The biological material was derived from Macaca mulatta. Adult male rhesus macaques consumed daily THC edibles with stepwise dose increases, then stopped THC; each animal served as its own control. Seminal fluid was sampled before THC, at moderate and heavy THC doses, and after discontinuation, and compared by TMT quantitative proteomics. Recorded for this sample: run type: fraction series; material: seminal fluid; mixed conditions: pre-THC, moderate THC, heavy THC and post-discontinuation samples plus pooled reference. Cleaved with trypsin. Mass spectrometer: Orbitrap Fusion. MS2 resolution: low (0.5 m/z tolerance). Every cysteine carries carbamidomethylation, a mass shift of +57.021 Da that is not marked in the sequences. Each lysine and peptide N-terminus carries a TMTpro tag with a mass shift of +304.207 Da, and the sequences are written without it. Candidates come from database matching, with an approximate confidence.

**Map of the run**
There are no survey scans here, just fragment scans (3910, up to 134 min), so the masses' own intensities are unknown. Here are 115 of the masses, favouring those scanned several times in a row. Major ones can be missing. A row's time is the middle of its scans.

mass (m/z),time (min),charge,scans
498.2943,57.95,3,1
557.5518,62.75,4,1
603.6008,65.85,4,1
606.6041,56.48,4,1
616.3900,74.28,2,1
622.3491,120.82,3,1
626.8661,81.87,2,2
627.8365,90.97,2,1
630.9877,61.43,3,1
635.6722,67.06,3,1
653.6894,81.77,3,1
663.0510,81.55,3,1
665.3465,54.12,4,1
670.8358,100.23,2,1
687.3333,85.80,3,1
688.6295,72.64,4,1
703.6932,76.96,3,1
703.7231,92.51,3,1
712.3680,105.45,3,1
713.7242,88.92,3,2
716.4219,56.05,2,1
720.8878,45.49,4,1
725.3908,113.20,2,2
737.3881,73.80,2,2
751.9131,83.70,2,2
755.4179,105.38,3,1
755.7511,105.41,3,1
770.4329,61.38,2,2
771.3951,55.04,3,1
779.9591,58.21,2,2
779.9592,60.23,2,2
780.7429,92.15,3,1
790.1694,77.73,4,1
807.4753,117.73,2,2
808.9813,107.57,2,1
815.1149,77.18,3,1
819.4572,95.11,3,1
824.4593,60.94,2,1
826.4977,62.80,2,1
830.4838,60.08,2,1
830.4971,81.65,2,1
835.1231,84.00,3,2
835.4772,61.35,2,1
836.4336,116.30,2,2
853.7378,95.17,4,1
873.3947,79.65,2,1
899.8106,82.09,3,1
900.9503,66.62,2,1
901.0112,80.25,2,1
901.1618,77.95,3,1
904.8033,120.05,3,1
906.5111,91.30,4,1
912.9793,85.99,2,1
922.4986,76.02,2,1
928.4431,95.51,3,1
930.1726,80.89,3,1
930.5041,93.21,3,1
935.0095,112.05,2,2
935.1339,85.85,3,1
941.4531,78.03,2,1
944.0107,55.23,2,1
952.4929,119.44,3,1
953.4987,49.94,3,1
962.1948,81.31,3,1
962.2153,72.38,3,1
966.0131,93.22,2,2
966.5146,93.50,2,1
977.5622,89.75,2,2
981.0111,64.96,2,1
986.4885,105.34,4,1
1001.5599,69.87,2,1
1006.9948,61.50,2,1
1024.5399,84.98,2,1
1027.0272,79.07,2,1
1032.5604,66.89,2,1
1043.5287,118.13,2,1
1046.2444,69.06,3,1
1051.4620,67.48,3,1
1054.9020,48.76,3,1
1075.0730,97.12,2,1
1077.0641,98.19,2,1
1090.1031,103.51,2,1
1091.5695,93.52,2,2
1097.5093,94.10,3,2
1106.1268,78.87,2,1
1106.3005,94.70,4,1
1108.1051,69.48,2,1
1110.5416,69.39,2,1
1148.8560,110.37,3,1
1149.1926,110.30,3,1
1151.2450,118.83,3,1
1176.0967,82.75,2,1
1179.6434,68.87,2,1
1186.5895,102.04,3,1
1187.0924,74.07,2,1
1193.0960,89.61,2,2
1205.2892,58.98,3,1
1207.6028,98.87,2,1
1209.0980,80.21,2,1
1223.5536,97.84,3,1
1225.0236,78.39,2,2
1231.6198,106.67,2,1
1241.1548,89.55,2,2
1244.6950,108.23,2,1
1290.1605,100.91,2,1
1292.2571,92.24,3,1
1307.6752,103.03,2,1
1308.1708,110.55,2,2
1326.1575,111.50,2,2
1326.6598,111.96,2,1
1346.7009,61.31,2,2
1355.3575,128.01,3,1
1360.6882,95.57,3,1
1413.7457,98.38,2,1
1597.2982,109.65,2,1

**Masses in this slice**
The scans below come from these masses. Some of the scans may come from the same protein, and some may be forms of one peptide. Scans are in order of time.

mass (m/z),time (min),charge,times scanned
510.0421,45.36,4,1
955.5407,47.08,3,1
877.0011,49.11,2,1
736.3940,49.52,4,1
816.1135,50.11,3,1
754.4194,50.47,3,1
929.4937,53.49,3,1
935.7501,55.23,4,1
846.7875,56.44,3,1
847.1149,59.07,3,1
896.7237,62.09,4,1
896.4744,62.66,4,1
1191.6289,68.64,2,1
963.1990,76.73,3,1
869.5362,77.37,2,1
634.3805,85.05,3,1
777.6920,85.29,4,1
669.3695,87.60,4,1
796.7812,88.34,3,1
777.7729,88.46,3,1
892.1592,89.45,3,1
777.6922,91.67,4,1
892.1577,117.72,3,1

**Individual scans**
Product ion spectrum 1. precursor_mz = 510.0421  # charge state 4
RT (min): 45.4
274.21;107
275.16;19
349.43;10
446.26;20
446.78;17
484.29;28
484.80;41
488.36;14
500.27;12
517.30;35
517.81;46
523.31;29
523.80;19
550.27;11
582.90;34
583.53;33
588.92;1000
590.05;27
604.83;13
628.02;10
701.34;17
Candidates: {"NKGHYQNVVDVR": "99%"}
Source protein: Semenogelin II (A0A5F8AN13)
Annotation:
b10+++ 588.92
y2 274.21
b4++ 523.31

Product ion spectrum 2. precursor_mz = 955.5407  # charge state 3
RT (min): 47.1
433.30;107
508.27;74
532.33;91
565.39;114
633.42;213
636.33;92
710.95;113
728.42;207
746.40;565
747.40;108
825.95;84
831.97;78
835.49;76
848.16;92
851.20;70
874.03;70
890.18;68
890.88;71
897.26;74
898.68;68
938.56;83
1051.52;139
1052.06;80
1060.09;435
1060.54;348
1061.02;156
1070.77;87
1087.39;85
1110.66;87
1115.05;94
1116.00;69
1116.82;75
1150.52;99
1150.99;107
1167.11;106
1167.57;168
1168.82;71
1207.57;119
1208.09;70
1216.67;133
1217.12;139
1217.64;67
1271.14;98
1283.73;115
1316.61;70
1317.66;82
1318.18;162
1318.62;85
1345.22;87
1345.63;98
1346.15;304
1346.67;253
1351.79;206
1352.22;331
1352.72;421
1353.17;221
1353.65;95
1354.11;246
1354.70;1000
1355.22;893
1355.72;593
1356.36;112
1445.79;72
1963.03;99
Candidates: {"QVTIPSQEQEHSQKANK": "99%"}
Source protein: Semenogelin II (A0A5F8AN13)
Annotation:
b4 746.40
y13++ 1060.09
b3 633.42
b4-H2O 728.42
y15++ 1167.57
y16++ 1217.12
b16++ or y16-H2O++ 1207.57
y6 1283.73
y2 565.39
y7++ 710.95
b4 iso1 747.40
b1 433.30
b15++ 1150.99
b14++ 1115.05
y3 636.33
b2 532.33
b12-H2O++ 825.95
y14++ 1116.82
b13-H2O++ 890.18

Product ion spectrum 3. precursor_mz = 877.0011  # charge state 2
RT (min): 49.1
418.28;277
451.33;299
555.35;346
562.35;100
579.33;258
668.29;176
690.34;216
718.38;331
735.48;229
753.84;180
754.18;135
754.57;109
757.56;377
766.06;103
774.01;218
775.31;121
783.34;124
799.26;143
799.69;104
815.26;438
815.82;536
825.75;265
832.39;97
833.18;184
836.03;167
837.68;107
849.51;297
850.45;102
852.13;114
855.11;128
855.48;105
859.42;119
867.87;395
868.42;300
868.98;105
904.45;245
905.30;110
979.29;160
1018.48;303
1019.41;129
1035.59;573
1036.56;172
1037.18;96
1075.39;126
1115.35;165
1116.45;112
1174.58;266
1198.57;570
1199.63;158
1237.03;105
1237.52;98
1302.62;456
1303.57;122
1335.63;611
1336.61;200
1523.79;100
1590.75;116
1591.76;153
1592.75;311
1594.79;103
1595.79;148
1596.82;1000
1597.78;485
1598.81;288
Candidates: {"LHYGENGVQK": "99%"}
Source protein: Semenogelin II (A0A5F8AN13)
Annotation:
y9 1335.63
y7 1035.59
y8 1198.57
b9 1302.62
precursor-H2O++ 867.87
b2 555.35
b3 718.38
b6 1018.48
y1 451.33
y5 849.51
b1 418.28
b8 1174.58
y2 579.33
b5 904.45
y4 735.48
a3 690.34
y9 iso1 1336.61
y9++ 668.29
y7 iso1 1036.56
y8 iso1 1199.63
b6 iso1 1019.41
b7 1075.39
b9 iso1 1303.57
b4 775.31
b5 iso1 905.30
y5 iso1 850.45
y2-NH3 562.35

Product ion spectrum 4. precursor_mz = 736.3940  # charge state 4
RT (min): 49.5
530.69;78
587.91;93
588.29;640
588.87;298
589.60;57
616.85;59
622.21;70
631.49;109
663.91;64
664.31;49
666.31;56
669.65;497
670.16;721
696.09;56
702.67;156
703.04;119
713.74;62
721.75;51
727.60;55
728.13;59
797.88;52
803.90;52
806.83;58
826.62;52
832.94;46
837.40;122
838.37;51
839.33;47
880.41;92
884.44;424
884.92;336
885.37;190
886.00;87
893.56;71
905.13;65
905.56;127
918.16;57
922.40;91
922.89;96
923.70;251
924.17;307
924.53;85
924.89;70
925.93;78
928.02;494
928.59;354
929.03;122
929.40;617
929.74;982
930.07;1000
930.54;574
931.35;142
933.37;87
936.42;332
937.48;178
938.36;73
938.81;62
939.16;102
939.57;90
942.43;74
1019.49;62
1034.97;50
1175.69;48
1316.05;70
Candidates: {"RLHYGEN[+0.9840]GVQKDVSQSSICR": "90%"}
Source protein: Semenogelin II (A0A5F8AN13)
Annotation:
b7++ 588.29
b12+++ 669.65
y13++ 884.44
y8 936.42
b19+++ 923.70
y8 iso1 937.48
y7 837.40
b13+++ 703.04
b11+++ 631.49
y5 622.21
b8++ 616.85
y7 iso1 838.37
y16++ 1034.97
b7 1175.69

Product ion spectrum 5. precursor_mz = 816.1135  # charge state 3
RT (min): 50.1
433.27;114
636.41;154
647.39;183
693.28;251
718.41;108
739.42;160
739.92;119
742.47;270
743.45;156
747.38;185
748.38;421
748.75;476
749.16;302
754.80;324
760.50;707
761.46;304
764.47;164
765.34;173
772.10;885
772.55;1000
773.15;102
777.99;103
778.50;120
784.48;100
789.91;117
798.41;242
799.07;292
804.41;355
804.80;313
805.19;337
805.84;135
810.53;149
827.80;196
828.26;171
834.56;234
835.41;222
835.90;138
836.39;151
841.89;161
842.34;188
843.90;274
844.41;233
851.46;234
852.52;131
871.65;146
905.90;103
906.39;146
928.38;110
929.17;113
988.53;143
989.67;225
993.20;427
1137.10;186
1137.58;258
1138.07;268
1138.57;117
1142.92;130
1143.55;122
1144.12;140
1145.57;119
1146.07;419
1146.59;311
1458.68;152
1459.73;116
Candidates: {"QITIPSQEQEHSQKAN": "90%"}
Source protein: Semenogelin II (A0A5F8AN13)
Annotation:
b15+++ 772.10
b4 760.50
b14+++ 748.75
b4 iso1 761.46
y12++ 843.90
b11++ 798.41
y5 851.46
y5-NH3 834.56
b12++ 842.34
y4-NH3 747.38
b3 647.39
y4 764.47
y3 636.41
b10 1458.68
b13++ 906.39
y6 988.53
y5 iso1 852.52
b10 iso1 1459.73
b1 433.27

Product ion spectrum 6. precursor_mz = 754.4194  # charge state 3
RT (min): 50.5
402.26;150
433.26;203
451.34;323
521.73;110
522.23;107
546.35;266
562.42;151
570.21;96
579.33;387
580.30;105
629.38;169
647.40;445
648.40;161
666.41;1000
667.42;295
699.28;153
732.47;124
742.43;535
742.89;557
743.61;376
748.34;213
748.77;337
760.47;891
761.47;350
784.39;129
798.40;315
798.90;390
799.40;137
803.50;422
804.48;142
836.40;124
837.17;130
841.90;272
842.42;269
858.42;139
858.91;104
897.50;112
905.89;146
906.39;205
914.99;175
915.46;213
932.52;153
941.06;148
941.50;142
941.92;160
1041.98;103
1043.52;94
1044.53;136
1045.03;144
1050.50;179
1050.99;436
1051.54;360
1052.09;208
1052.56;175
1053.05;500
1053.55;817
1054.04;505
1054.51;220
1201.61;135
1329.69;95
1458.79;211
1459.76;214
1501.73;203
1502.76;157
Compared with scan 5, this peptide measures about 185.08 Da lighter. The peaks in common include scan 5's b1, b3, b4, b10, b11++ and b12++. Shifted by that mass: scan 5's y3 to 451.34 (y1 here), y4 to 579.33 (y2 here), y5 to 666.41 (y3 here), y6 to 803.50 (y4 here).
Candidates: {"QITIPSQEQEHSQK": "99%"}
Source protein: Semenogelin II (A0A5F8AN13)
Annotation:
y3 666.41
b4 760.47
b4-H2O or y10-H2O++ 742.43
b3 647.40
y4 803.50
b11++ 798.90
y2 579.33
b4 iso1 761.47
precursor-H2O+++ 748.77
y1 451.34
y3 iso1 667.42
b12++ 841.90
b2 546.35
b10 iso1 1459.76
b10 1458.79
b1 433.26
y10 1501.73
y13++ 914.99
b3-H2O 629.38
y10 iso1 1502.76
y5 932.52
y4++ 402.26
b13++ or y13-H2O++ 905.89
y4 iso1 804.48
y12++ 858.42
b8 1201.61
a4 732.47
y2 iso1 580.30
b9 1329.69
y6-NH3 1043.52

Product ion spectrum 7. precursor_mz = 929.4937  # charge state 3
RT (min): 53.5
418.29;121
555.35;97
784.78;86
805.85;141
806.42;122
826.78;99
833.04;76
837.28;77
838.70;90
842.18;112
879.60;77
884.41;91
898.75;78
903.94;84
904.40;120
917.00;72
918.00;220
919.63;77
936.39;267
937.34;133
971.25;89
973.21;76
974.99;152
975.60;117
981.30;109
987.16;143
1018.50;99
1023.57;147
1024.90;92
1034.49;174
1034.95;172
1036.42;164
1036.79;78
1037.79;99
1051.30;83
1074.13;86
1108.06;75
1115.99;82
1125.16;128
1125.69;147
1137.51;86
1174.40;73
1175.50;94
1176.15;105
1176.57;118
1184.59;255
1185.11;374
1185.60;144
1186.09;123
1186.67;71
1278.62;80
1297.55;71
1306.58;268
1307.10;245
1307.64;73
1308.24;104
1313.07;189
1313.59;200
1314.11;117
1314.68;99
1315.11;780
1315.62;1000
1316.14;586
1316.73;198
Candidates: {"LHYGENGVQKDVSQSSICR at M+1": "99%"}
Source protein: Semenogelin II (A0A5F8AN13)
Annotation:
b18++ 1306.58
y8 936.39
y18++ 1184.59
y16++ 1034.95
b12++ 974.99
y8 iso1 937.34
y11++ 806.42
b1 418.29
b5 904.40
b6 or b13++ 1018.50
b2 555.35
y13++ 884.41
y9 1051.30
y17++ 1115.99
y7 837.28
b8 1174.40

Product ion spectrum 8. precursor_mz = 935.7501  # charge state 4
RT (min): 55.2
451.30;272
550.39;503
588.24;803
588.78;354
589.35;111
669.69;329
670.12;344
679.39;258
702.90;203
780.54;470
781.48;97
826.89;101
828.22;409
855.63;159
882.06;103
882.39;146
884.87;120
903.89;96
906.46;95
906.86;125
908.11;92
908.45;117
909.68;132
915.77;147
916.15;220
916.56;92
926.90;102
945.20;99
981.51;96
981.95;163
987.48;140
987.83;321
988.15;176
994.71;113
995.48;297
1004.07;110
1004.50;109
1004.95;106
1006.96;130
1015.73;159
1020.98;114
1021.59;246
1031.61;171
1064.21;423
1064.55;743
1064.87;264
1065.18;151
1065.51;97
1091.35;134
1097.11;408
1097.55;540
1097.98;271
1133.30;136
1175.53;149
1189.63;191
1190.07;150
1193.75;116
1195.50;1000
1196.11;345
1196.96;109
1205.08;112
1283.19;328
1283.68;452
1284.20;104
Candidates: {"RLHYGEN[+0.9840]GVQKDVSQSSSYSQTEVK": "75%", "R[+0.9840]LHYGENGVQKDVSQSSSYSQTEVK": "10%", "anything else": "15%"}
Localization is not certain.
Source protein: Semenogelin II (A0A5F8AN13)
Annotation under the best match:
b7++ 588.24
b23+++ 1064.55
y2 550.39
y4 780.54
y18++ 1283.68
b14++ 1097.11
b12+++ 669.69
b21+++ 987.83
y6 995.48
y1 451.30
y3 679.39
b7 1175.53
y5 908.45
y16++ or b16++ 1205.08
b12++ 1004.07
y4 iso1 781.48

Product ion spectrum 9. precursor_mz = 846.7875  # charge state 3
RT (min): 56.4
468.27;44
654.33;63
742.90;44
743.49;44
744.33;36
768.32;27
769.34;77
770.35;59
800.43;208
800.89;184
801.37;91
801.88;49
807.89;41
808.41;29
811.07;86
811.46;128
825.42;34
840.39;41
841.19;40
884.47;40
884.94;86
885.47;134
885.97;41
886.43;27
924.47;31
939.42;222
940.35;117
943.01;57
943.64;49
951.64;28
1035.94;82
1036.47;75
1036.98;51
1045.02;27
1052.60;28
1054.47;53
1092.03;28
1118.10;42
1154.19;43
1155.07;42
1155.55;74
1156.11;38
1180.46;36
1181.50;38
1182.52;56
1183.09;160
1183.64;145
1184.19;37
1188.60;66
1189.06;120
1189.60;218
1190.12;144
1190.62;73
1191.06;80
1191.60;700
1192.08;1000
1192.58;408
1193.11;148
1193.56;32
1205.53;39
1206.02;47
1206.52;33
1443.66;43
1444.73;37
Candidates: {"YGENGVQKDVSQSSIYR": "99%"}
Source protein: Semenogelin II (A0A5F8AN13)
Annotation:
y8 939.42
b9++ 800.43
b16++ 1183.09
y8 iso1 940.35
b11-NH3++ or b11-H2O++ 884.94
b3 654.33
y14++ 943.01
y9 1054.47
b8++ 742.90
b1 468.27
y11++ 807.89
y7 840.39
b5 825.42
b6 924.47
b7 1052.60
b4 768.32

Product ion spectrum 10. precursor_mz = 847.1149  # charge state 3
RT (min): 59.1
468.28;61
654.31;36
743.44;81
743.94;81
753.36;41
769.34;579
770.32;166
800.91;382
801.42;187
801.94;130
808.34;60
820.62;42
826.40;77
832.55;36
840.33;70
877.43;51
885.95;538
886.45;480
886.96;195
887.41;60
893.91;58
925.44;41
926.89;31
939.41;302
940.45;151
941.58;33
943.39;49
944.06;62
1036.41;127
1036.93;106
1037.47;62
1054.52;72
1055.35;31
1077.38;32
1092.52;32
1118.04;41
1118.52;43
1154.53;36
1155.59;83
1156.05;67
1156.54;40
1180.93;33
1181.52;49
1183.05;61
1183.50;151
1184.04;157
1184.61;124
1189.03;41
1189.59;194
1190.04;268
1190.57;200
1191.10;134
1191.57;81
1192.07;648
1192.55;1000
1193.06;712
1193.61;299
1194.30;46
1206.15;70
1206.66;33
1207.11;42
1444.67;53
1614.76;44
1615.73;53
Compared with scan 9, this peptide measures about 0.98 Da heavier. Recurring here: scan 9's b1, b3, b9++, b16++, y7, y8 and y9.
Candidates: {"YGEN[+0.9840]GVQKDVSQSSIYR": "99%"}
Source protein: Semenogelin II (A0A5F8AN13)
Annotation:
b4 769.34
y13++ 885.95
b9++ 800.91
y8 939.41
b4 iso1 770.32
y8 iso1 940.45
b16++ 1183.50
y16++ 1036.93
b8++ 743.44
b5 826.40
y9 1054.52
y7 840.33
b1 468.28
b11++ 893.91
y11 iso1 1615.73
y11 1614.76
y6 753.36
b6 925.44
b3 654.31
y9 iso1 1055.35

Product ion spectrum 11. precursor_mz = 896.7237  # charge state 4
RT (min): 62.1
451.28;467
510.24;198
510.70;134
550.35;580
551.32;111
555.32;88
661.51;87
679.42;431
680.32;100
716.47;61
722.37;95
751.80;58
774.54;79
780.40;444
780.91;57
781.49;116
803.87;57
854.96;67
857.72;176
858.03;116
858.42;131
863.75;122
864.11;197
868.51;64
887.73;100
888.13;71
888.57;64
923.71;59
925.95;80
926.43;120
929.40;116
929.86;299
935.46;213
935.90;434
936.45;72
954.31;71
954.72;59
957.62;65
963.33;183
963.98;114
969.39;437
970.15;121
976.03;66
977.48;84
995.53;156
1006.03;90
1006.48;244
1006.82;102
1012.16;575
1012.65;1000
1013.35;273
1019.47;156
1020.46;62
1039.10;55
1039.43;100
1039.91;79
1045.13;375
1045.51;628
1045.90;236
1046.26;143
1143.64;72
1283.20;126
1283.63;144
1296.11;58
Candidates: {"LHYGEN[+0.9840]GVQKDVSQSSSYSQTEVK": "90%"}
Source protein: Semenogelin II (A0A5F8AN13)
Annotation:
b23+++ 1045.51
y2 550.35
b22+++ 1012.16
y1 451.28
y4 780.40
b21+++ 969.39
y3 679.42
b20+++ 935.46
b6++ 510.24
y6 995.53
b6 1019.47
y18++ 1283.63
b18+++ 863.75
b11++ 926.43
y2 iso1 551.32
y3 iso1 680.32
b14+++ 722.37
b2 555.32
y6-H2O 977.48
b12++ 976.03
b10++ 868.51
b6 iso1 1020.46

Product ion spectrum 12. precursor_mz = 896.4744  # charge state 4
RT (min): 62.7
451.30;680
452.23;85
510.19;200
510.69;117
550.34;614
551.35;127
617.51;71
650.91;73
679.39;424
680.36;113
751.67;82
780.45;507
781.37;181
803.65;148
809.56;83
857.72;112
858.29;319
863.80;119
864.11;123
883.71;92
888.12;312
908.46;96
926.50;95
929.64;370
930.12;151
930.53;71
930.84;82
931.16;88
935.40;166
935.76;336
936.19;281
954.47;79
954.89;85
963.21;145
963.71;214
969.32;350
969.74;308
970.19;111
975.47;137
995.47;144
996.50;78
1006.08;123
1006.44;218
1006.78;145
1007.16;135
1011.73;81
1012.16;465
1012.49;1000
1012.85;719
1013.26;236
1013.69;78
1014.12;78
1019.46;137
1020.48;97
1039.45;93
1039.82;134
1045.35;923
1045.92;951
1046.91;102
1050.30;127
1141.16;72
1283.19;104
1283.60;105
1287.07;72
Relative to scan 11, the neutral mass is about 1.00 Da lighter. Shared peaks include that scan's b20+++, b22+++, y1, y2, y3, y4, y6 and y18++.
Candidates: {"LHYGENGVQKDVSQSSSYSQTEVK": "95%"}
Source protein: Semenogelin II (A0A5F8AN13)
Annotation:
y1 451.30
y2 550.34
y4 780.45
b22+++ 1012.16
y3 679.39
y4 iso1 781.37
b20+++ 935.40
y6 995.47
b12++ 975.47
y2 iso1 551.35
y3 iso1 680.36
y18++ 1283.60
y5 908.46
y1 iso1 452.23
y6 iso1 996.50
y15++ 1141.16

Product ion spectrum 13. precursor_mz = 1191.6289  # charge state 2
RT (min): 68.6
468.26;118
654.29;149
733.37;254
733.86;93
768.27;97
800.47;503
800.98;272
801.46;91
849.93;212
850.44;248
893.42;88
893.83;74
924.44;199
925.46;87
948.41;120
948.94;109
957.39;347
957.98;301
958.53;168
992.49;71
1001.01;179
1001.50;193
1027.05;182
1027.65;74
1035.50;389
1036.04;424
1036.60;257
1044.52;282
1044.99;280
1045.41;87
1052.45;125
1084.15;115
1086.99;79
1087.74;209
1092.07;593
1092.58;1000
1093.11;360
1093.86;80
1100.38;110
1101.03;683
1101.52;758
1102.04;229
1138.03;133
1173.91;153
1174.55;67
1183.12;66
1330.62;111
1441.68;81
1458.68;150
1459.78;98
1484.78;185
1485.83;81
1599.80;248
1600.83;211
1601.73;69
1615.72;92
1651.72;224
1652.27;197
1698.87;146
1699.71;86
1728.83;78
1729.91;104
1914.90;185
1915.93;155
Compared with scan 9, the neutral mass is about 156.10 Da lighter. The peaks in common include scan 9's b1, b3, b4, b6, b7 and b9++.
Candidates: {"YGENGVQKDVSQSSIY": "99%"}
Source protein: Semenogelin II (A0A5F8AN13)
Annotation:
b15++ 1101.52
b9++ 800.47
b7-NH3 1035.50
y15++ 957.98
b14++ 1044.52
b9 1599.80
b10++ 849.93
b9 iso1 1600.83
b6 924.44
b8 1484.78
y15 1914.90
b13++ 1001.01
y15 iso1 1915.93
y10 1458.68
b3 654.29
b10 1698.87
b7 1052.45
b1 468.26
y9 1330.62
y10 iso1 1459.78
b4 768.27
b6 iso1 925.46
b10 iso1 1699.71
y10-NH3 1441.68
b8 iso1 1485.83
y13 1728.83
b11++ 893.83

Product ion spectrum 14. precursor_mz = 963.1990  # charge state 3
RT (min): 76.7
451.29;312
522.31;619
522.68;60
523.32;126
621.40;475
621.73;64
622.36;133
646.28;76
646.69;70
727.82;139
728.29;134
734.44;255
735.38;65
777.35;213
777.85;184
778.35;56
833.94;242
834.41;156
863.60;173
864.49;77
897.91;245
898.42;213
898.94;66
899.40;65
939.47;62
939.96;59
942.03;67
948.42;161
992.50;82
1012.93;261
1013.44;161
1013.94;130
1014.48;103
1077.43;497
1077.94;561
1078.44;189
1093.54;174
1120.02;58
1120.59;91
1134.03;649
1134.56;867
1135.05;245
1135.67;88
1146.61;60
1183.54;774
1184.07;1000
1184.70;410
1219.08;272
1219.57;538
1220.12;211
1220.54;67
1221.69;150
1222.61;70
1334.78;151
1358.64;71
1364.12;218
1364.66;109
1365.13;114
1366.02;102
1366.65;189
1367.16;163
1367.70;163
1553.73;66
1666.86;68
Candidates: {"GRTQGGSQTNYVLQTEELVAK": "99%"}
Source protein: Semenogelin II (A0A5F8AN13)
Annotation:
b19++ 1184.07
b18++ 1134.56
y2 522.31
b17++ 1077.94
b20++ 1219.57
y3 621.40
y1 451.29
b16++ 1012.93
y4 734.44
b13++ 833.94
b12++ 777.35
b14++ 898.42
y7 1093.54
y5 863.60
b7 or b15++ 948.42
y9 1334.78
y8 1221.69
b11++ 727.82
y6 992.50
y5 iso1 864.49
b10++ 646.28
y8 iso1 1222.61
b13 1666.86
b12 1553.73
y4 iso1 735.38
b15-H2O++ 939.47

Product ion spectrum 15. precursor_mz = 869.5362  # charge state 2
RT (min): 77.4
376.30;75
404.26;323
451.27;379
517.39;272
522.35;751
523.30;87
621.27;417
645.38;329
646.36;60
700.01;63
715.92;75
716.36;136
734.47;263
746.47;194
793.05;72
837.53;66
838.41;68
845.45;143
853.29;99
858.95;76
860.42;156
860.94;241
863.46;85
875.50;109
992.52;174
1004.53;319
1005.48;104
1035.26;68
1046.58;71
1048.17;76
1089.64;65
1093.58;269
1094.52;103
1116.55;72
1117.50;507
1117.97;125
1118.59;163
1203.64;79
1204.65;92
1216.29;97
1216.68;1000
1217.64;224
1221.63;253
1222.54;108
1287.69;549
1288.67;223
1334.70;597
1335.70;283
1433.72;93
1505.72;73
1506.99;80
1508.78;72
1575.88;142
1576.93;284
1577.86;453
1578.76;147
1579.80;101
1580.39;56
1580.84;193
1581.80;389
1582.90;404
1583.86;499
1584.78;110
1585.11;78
Against scan 14, this peptide measures about 1149.52 Da lighter. The peaks in common include scan 14's y2, y3, y4, y5, y6, y7, y8 and y9. Moved by the same mass: scan 14's b12 to 404.26 (b1 here), b13 to 517.39 (b2 here).
Candidates: {"VLQTEELVAK": "99%"}
Source protein: Semenogelin II (A0A5F8AN13)
Annotation:
b8 1216.68
y2 522.35
y9 1334.70
b9 1287.69
b7 1117.50
y3 621.27
y1 451.27
b3 645.38
b1 404.26
b6 1004.53
y9 iso1 1335.70
b2 517.39
y7 1093.58
y4 734.47
y8 1221.63
b8 iso1 1217.64
b9 iso1 1288.67
b4 746.47
y6 992.52
precursor-H2O++ 860.42
y5-H2O 845.45
y4-H2O 716.36
b5 875.50
y8 iso1 1222.54
b6 iso1 1005.48
y7 iso1 1094.52
y8-NH3 1204.65
y2 iso1 523.30
y5 863.46
y8-H2O 1203.64
a1 376.30
a7 1089.64
b3 iso1 646.36

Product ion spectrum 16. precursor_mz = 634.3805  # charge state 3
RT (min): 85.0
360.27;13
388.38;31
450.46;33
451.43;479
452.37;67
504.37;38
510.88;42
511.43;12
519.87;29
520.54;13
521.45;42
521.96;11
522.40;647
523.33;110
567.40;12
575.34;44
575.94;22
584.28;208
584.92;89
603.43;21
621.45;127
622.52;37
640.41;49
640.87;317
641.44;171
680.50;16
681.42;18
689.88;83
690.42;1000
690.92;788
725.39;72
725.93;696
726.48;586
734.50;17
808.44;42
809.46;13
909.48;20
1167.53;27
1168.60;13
Relative to scan 15, the neutral mass is about 163.06 Da heavier. The peaks in common include scan 15's y1, y2 and y3. Moved by the same mass: that scan's b1 to 567.40 (b2 here), b2 to 680.50 (b3 here), b3 to 808.44 (b4 here), b4 to 909.48 (b5 here), b6 to 1167.53 (b7 here).
Candidates: {"YVLQTEELVAK": "99%"}
Source protein: Semenogelin II (A0A5F8AN13)
Annotation:
b9++ 690.42
b10++ 725.93
y2 522.40
y1 451.43
b8++ 640.87
b7++ 584.28
y3 621.45
y2 iso1 523.33
y1 iso1 452.37
b7-H2O++ 575.34
b4 808.44
b6-H2O++ 510.88
y2-H2O 504.37
y3 iso1 622.52
b6++ 519.87
b7 1167.53
y3-H2O 603.43
b5 909.48
b3 680.50
b4 iso1 809.46
b7 iso1 1168.60
b2 567.40

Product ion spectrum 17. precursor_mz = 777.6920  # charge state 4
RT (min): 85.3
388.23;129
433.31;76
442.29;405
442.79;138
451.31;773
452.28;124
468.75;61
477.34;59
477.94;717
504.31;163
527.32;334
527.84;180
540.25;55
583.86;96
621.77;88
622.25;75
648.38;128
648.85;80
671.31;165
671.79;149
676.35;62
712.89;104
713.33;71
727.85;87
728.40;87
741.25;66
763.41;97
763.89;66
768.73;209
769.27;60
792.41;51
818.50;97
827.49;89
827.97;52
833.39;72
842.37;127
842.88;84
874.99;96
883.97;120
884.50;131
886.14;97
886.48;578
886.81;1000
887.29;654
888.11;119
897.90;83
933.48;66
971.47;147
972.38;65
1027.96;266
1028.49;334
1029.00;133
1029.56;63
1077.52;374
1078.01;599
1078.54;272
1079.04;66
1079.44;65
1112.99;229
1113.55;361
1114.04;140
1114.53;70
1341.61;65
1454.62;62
Candidates: {"TQGGSQTN[+0.9840]YVLQTEELVAKK": "40%", "TQ[+0.9840]GGSQTNYVLQTEELVAKK": "40%", "TQGGSQ[+0.9840]TNYVLQTEELVAKK": "15%"}
Localization is not certain.
Source protein: Semenogelin II (A0A5F8AN13)
Annotation under the best match:
y1 451.31
y3++ 477.94
b17++ 1078.01
y2++ 442.29
b18++ 1113.55
y4++ 527.32
b16++ 1028.49
b10++ or y12-H2O+++ 671.31
b15++ 971.47
y10++ 884.50
b4 648.38
b13++ 842.37
y1 iso1 452.28
y7++ 712.89
y8++ 763.41
y5++ or y10-H2O+++ 583.86
y9++ 827.49
b11++ 727.85
b14-H2O++ 897.90
y1-H2O 433.31
b13-H2O++ 833.39
y11++ 933.48
b10 1341.61
b11 1454.62

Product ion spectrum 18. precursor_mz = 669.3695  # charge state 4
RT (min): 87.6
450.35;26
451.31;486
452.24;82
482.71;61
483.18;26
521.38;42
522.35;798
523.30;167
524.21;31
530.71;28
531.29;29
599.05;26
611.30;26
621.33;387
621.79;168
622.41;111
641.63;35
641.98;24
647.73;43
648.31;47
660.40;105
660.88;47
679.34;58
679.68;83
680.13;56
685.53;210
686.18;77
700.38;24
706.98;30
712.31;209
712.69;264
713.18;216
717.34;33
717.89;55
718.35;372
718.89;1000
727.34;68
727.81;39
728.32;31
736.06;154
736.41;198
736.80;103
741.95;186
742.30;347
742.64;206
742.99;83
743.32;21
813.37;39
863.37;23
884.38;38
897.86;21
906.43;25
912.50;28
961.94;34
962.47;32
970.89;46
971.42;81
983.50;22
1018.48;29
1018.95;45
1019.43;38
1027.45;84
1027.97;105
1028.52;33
Compared with scan 14, this peptide measures about 213.13 Da lighter. Recurring here: that scan's y1 and y2. Moved by the same mass, divided by the ion's charge: that scan's b17++ to 971.42 (b15++ here), b18++ to 1027.97 (b16++ here).
Candidates: {"TQGGSQTNYVLQTEELVAK": "90%"}
Source protein: Semenogelin II (A0A5F8AN13)
Annotation:
y2 522.35
y1 451.31
b11-H2O++ or b5-NH3 718.35
b9++ 621.79
y2 iso1 523.30
b16++ 1027.97
y1 iso1 452.24
b15++ 971.42
b4 648.31

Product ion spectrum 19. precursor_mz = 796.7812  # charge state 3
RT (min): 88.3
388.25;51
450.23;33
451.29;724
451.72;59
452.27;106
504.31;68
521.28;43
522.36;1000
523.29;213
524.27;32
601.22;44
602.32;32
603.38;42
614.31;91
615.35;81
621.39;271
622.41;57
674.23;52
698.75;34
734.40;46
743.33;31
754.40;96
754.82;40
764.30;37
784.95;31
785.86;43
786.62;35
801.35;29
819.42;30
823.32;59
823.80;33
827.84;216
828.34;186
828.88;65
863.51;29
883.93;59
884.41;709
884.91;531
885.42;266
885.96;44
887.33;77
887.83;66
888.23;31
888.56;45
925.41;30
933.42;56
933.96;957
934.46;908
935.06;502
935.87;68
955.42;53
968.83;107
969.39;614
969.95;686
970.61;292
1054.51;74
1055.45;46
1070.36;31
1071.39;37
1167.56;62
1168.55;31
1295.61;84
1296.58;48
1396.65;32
Relative to scan 18, the neutral mass is about 286.13 Da lighter. The peaks in common include scan 18's y1 and y2. Moved by the same mass, divided by the ion's charge: scan 18's b16++ to 884.41 (b13++ here).
Candidates: {"GSQTNYVLQTEELVAK": "99%"}
Source protein: Semenogelin II (A0A5F8AN13)
Annotation:
y2 522.36
b14++ 933.96
y1 451.29
b13++ 884.41
b15++ 969.95
y3 621.39
b12++ 827.84
y2 iso1 523.29
b11-H2O++ 754.40
b9 1295.61
b7 1054.51
y2-H2O 504.31
b8 1167.56
y3 iso1 622.41
b6 955.42
b9 iso1 1296.58
b7 iso1 1055.45
y4 734.40
y3-H2O 603.38
b10 1396.65
b8 iso1 1168.55
y5 863.51

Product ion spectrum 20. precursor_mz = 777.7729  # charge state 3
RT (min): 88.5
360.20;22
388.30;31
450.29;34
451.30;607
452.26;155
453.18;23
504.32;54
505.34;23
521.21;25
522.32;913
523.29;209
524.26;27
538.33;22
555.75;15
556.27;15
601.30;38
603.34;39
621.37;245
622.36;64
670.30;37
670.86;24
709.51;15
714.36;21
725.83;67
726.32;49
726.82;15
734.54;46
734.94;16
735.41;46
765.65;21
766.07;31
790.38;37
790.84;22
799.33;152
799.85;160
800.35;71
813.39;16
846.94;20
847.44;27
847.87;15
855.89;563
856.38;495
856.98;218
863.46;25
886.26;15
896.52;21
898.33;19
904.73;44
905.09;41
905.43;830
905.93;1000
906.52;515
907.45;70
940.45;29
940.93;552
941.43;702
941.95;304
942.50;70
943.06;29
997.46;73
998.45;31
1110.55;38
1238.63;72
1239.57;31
Against scan 19, the neutral mass is about 57.02 Da lighter. Recurring here: that scan's y1, y2, y3, y4 and y5. Moved by the same mass, divided by the ion's charge: scan 19's b7 to 997.46 (b6 here), b8 to 1110.55 (b7 here), b9 to 1238.63 (b8 here), b14++ to 905.93 (b13++ here), b15++ to 941.43 (b14++ here).
Candidates: {"SQTNYVLQTEELVAK": "99%"}
Source protein: Semenogelin II (A0A5F8AN13)
Annotation:
b13++ 905.93
y2 522.32
b14++ 941.43
y1 451.30
b12++ or y12++ 855.89
y3 621.37
y2 iso1 523.29
b11++ 799.85
y1 iso1 452.26
b6 997.46
b8 1238.63
b10-H2O++ 725.83
y3 iso1 622.36
y2-H2O 504.32
y4 734.54
b7 1110.55
b9++ 670.30
b8 iso1 1239.57
b6 iso1 998.45
y5 863.46

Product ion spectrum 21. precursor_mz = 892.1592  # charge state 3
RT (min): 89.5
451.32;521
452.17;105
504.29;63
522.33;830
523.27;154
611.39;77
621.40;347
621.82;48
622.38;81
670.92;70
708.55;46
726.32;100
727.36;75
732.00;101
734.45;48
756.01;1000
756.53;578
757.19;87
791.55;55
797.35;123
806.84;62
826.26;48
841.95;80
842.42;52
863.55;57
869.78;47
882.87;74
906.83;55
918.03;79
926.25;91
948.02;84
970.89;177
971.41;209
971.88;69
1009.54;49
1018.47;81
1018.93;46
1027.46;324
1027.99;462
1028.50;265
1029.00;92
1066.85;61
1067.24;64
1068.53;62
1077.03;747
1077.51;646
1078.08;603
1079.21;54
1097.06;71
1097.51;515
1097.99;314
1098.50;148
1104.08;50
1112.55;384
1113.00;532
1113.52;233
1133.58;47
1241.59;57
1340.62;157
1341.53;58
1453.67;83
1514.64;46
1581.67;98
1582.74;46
Same neutral mass as scan 18, at another charge, but 2 min later. Shared peaks include scan 18's b15++, b16++, y1 and y2.
Candidates: {"TQGGSQTNYVLQTEELVAK": "99%"}
Source protein: Semenogelin II (A0A5F8AN13)
Annotation:
y2 522.33
b17++ 1077.03
b18++ 1113.00
y1 451.32
b16++ 1027.99
y3 621.40
b15++ 971.41
b10 1340.62
y2 iso1 523.27
y1 iso1 452.17
b12 1581.67
b11 1453.67
b16-H2O++ 1018.47
b13++ 841.95
y8++ 611.39
b10++ 670.92
y2-H2O 504.29
b10 iso1 1341.53
y5 863.55
b9 1241.59
b12++ 791.55
y4 734.45
y10-H2O++ 708.55
b12 iso1 1582.74

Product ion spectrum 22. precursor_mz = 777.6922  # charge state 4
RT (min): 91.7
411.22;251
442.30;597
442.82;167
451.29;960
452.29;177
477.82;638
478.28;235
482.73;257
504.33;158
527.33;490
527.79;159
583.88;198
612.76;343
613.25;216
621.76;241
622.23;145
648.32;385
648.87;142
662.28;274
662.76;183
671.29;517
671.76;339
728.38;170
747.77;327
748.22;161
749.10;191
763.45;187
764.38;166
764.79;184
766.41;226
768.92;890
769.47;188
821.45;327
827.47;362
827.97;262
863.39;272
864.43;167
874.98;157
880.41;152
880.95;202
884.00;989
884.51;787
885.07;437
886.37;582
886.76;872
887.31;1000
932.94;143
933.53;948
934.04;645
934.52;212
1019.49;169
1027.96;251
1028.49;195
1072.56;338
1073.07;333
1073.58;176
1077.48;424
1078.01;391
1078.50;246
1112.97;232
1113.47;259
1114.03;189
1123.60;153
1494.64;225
Candidates: {"TQGGSQTN[+0.9840]YVLQTEELVAKK": "40%", "TQGGSQTNYVLQ[+0.9840]TEELVAKK": "30%", "TQ[+0.9840]GGSQTNYVLQTEELVAKK": "5%", "anything else": "25%"}
Localization is not certain.
Source protein: Semenogelin II (A0A5F8AN13), if the peptide is right
Annotation under the best match:
y10++ 884.00
y1 451.29
y11++ 933.53
y3++ 477.82
y2++ 442.30
b10++ 671.29
y4++ 527.33
b17++ 1077.48
b4 648.32
y9++ 827.47
y13++ 1072.56
b10-H2O++ 662.28
b6 863.39
b18++ 1113.47
b16++ 1027.96
y5++ or y10-H2O+++ 583.88
y8++ 763.45
y1 iso1 452.29
b11++ 728.38
b6 iso1 864.43
y14++ 1123.60

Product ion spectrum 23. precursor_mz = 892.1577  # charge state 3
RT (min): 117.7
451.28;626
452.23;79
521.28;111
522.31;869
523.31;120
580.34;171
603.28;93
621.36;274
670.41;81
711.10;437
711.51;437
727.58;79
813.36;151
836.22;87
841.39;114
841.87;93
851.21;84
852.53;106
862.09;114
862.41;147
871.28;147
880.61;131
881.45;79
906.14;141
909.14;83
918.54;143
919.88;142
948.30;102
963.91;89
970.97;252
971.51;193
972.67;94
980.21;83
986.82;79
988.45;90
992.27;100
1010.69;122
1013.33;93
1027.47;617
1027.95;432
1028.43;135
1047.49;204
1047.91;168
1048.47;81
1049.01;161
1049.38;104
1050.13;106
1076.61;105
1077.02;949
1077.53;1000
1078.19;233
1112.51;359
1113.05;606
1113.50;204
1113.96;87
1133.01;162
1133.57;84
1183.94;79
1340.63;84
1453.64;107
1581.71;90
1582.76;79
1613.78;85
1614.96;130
The same neutral mass as scan 18, in a different charge state, but 30 min later. Recurring here: that scan's b16++, y1 and y2.
Candidates: {"TQGGSQTNYVLQTEELVAK": "99%"}
Source protein: Semenogelin II (A0A5F8AN13)
Annotation:
b17++ 1077.53
y2 522.31
y1 451.28
b16++ 1027.47
b18++ 1113.05
y3 621.36
b15++ or y14++ 970.97
y2 iso1 523.31
b11 1453.64
y7-NH3 1076.61
b13++ 841.87
y3-H2O 603.28
b12 1581.71
b10 1340.63
b11++ 727.58
y1 iso1 452.23
b12 iso1 1582.76

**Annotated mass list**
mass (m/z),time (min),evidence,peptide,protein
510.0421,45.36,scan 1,NKGHYQNVVDVR,Semenogelin II (A0A5F8AN13)
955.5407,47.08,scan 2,QVTIPSQEQEHSQKANK,Semenogelin II (A0A5F8AN13)
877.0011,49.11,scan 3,LHYGENGVQK,Semenogelin II (A0A5F8AN13)
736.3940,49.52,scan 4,RLHYGEN[+0.9840]GVQKDVSQSSICR,Semenogelin II (A0A5F8AN13)
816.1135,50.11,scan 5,QITIPSQEQEHSQKAN,Semenogelin II (A0A5F8AN13)
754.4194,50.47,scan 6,QITIPSQEQEHSQK,Semenogelin II (A0A5F8AN13)
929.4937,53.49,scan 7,LHYGENGVQKDVSQSSICR at M+1,Semenogelin II (A0A5F8AN13)
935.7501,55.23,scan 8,RLHYGEN[+0.9840]GVQKDVSQSSSYSQTEVK (site uncertain),Semenogelin II (A0A5F8AN13)
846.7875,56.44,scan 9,YGENGVQKDVSQSSIYR,Semenogelin II (A0A5F8AN13)
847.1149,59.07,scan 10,YGEN[+0.9840]GVQKDVSQSSIYR,Semenogelin II (A0A5F8AN13)
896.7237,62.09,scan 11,LHYGEN[+0.9840]GVQKDVSQSSSYSQTEVK,Semenogelin II (A0A5F8AN13)
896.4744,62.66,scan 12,LHYGENGVQKDVSQSSSYSQTEVK,Semenogelin II (A0A5F8AN13)
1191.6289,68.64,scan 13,YGENGVQKDVSQSSIY,Semenogelin II (A0A5F8AN13)
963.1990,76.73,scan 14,GRTQGGSQTNYVLQTEELVAK,Semenogelin II (A0A5F8AN13)
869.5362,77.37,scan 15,VLQTEELVAK,Semenogelin II (A0A5F8AN13)
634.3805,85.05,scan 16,YVLQTEELVAK,Semenogelin II (A0A5F8AN13)
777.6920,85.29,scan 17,TQGGSQTN[+0.9840]YVLQTEELVAKK (site uncertain),Semenogelin II (A0A5F8AN13)
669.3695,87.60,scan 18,TQGGSQTNYVLQTEELVAK,Semenogelin II (A0A5F8AN13)
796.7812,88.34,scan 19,GSQTNYVLQTEELVAK,Semenogelin II (A0A5F8AN13)
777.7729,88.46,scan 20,SQTNYVLQTEELVAK,Semenogelin II (A0A5F8AN13)
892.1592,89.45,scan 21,TQGGSQTNYVLQTEELVAK,Semenogelin II (A0A5F8AN13)
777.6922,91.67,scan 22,TQGGSQTN[+0.9840]YVLQTEELVAKK (only a guess),"Semenogelin II (A0A5F8AN13), if the peptide is right"
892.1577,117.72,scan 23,TQGGSQTNYVLQTEELVAK,Semenogelin II (A0A5F8AN13)

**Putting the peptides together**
- Scans 1, 2, 3, 4, 5, 6, 7, 8, 9, 10, 11, 12, 13, 14, 15, 16, 17, 18, 19, 20, 21 and 23: 18 peptides of Semenogelin II (A0A5F8AN13). These scans cover residues 178-199, 210-221, 291-315, 323-338, 354-370, 383-399 and 411-430 of its 756 residues. Scan 22 may belong here too.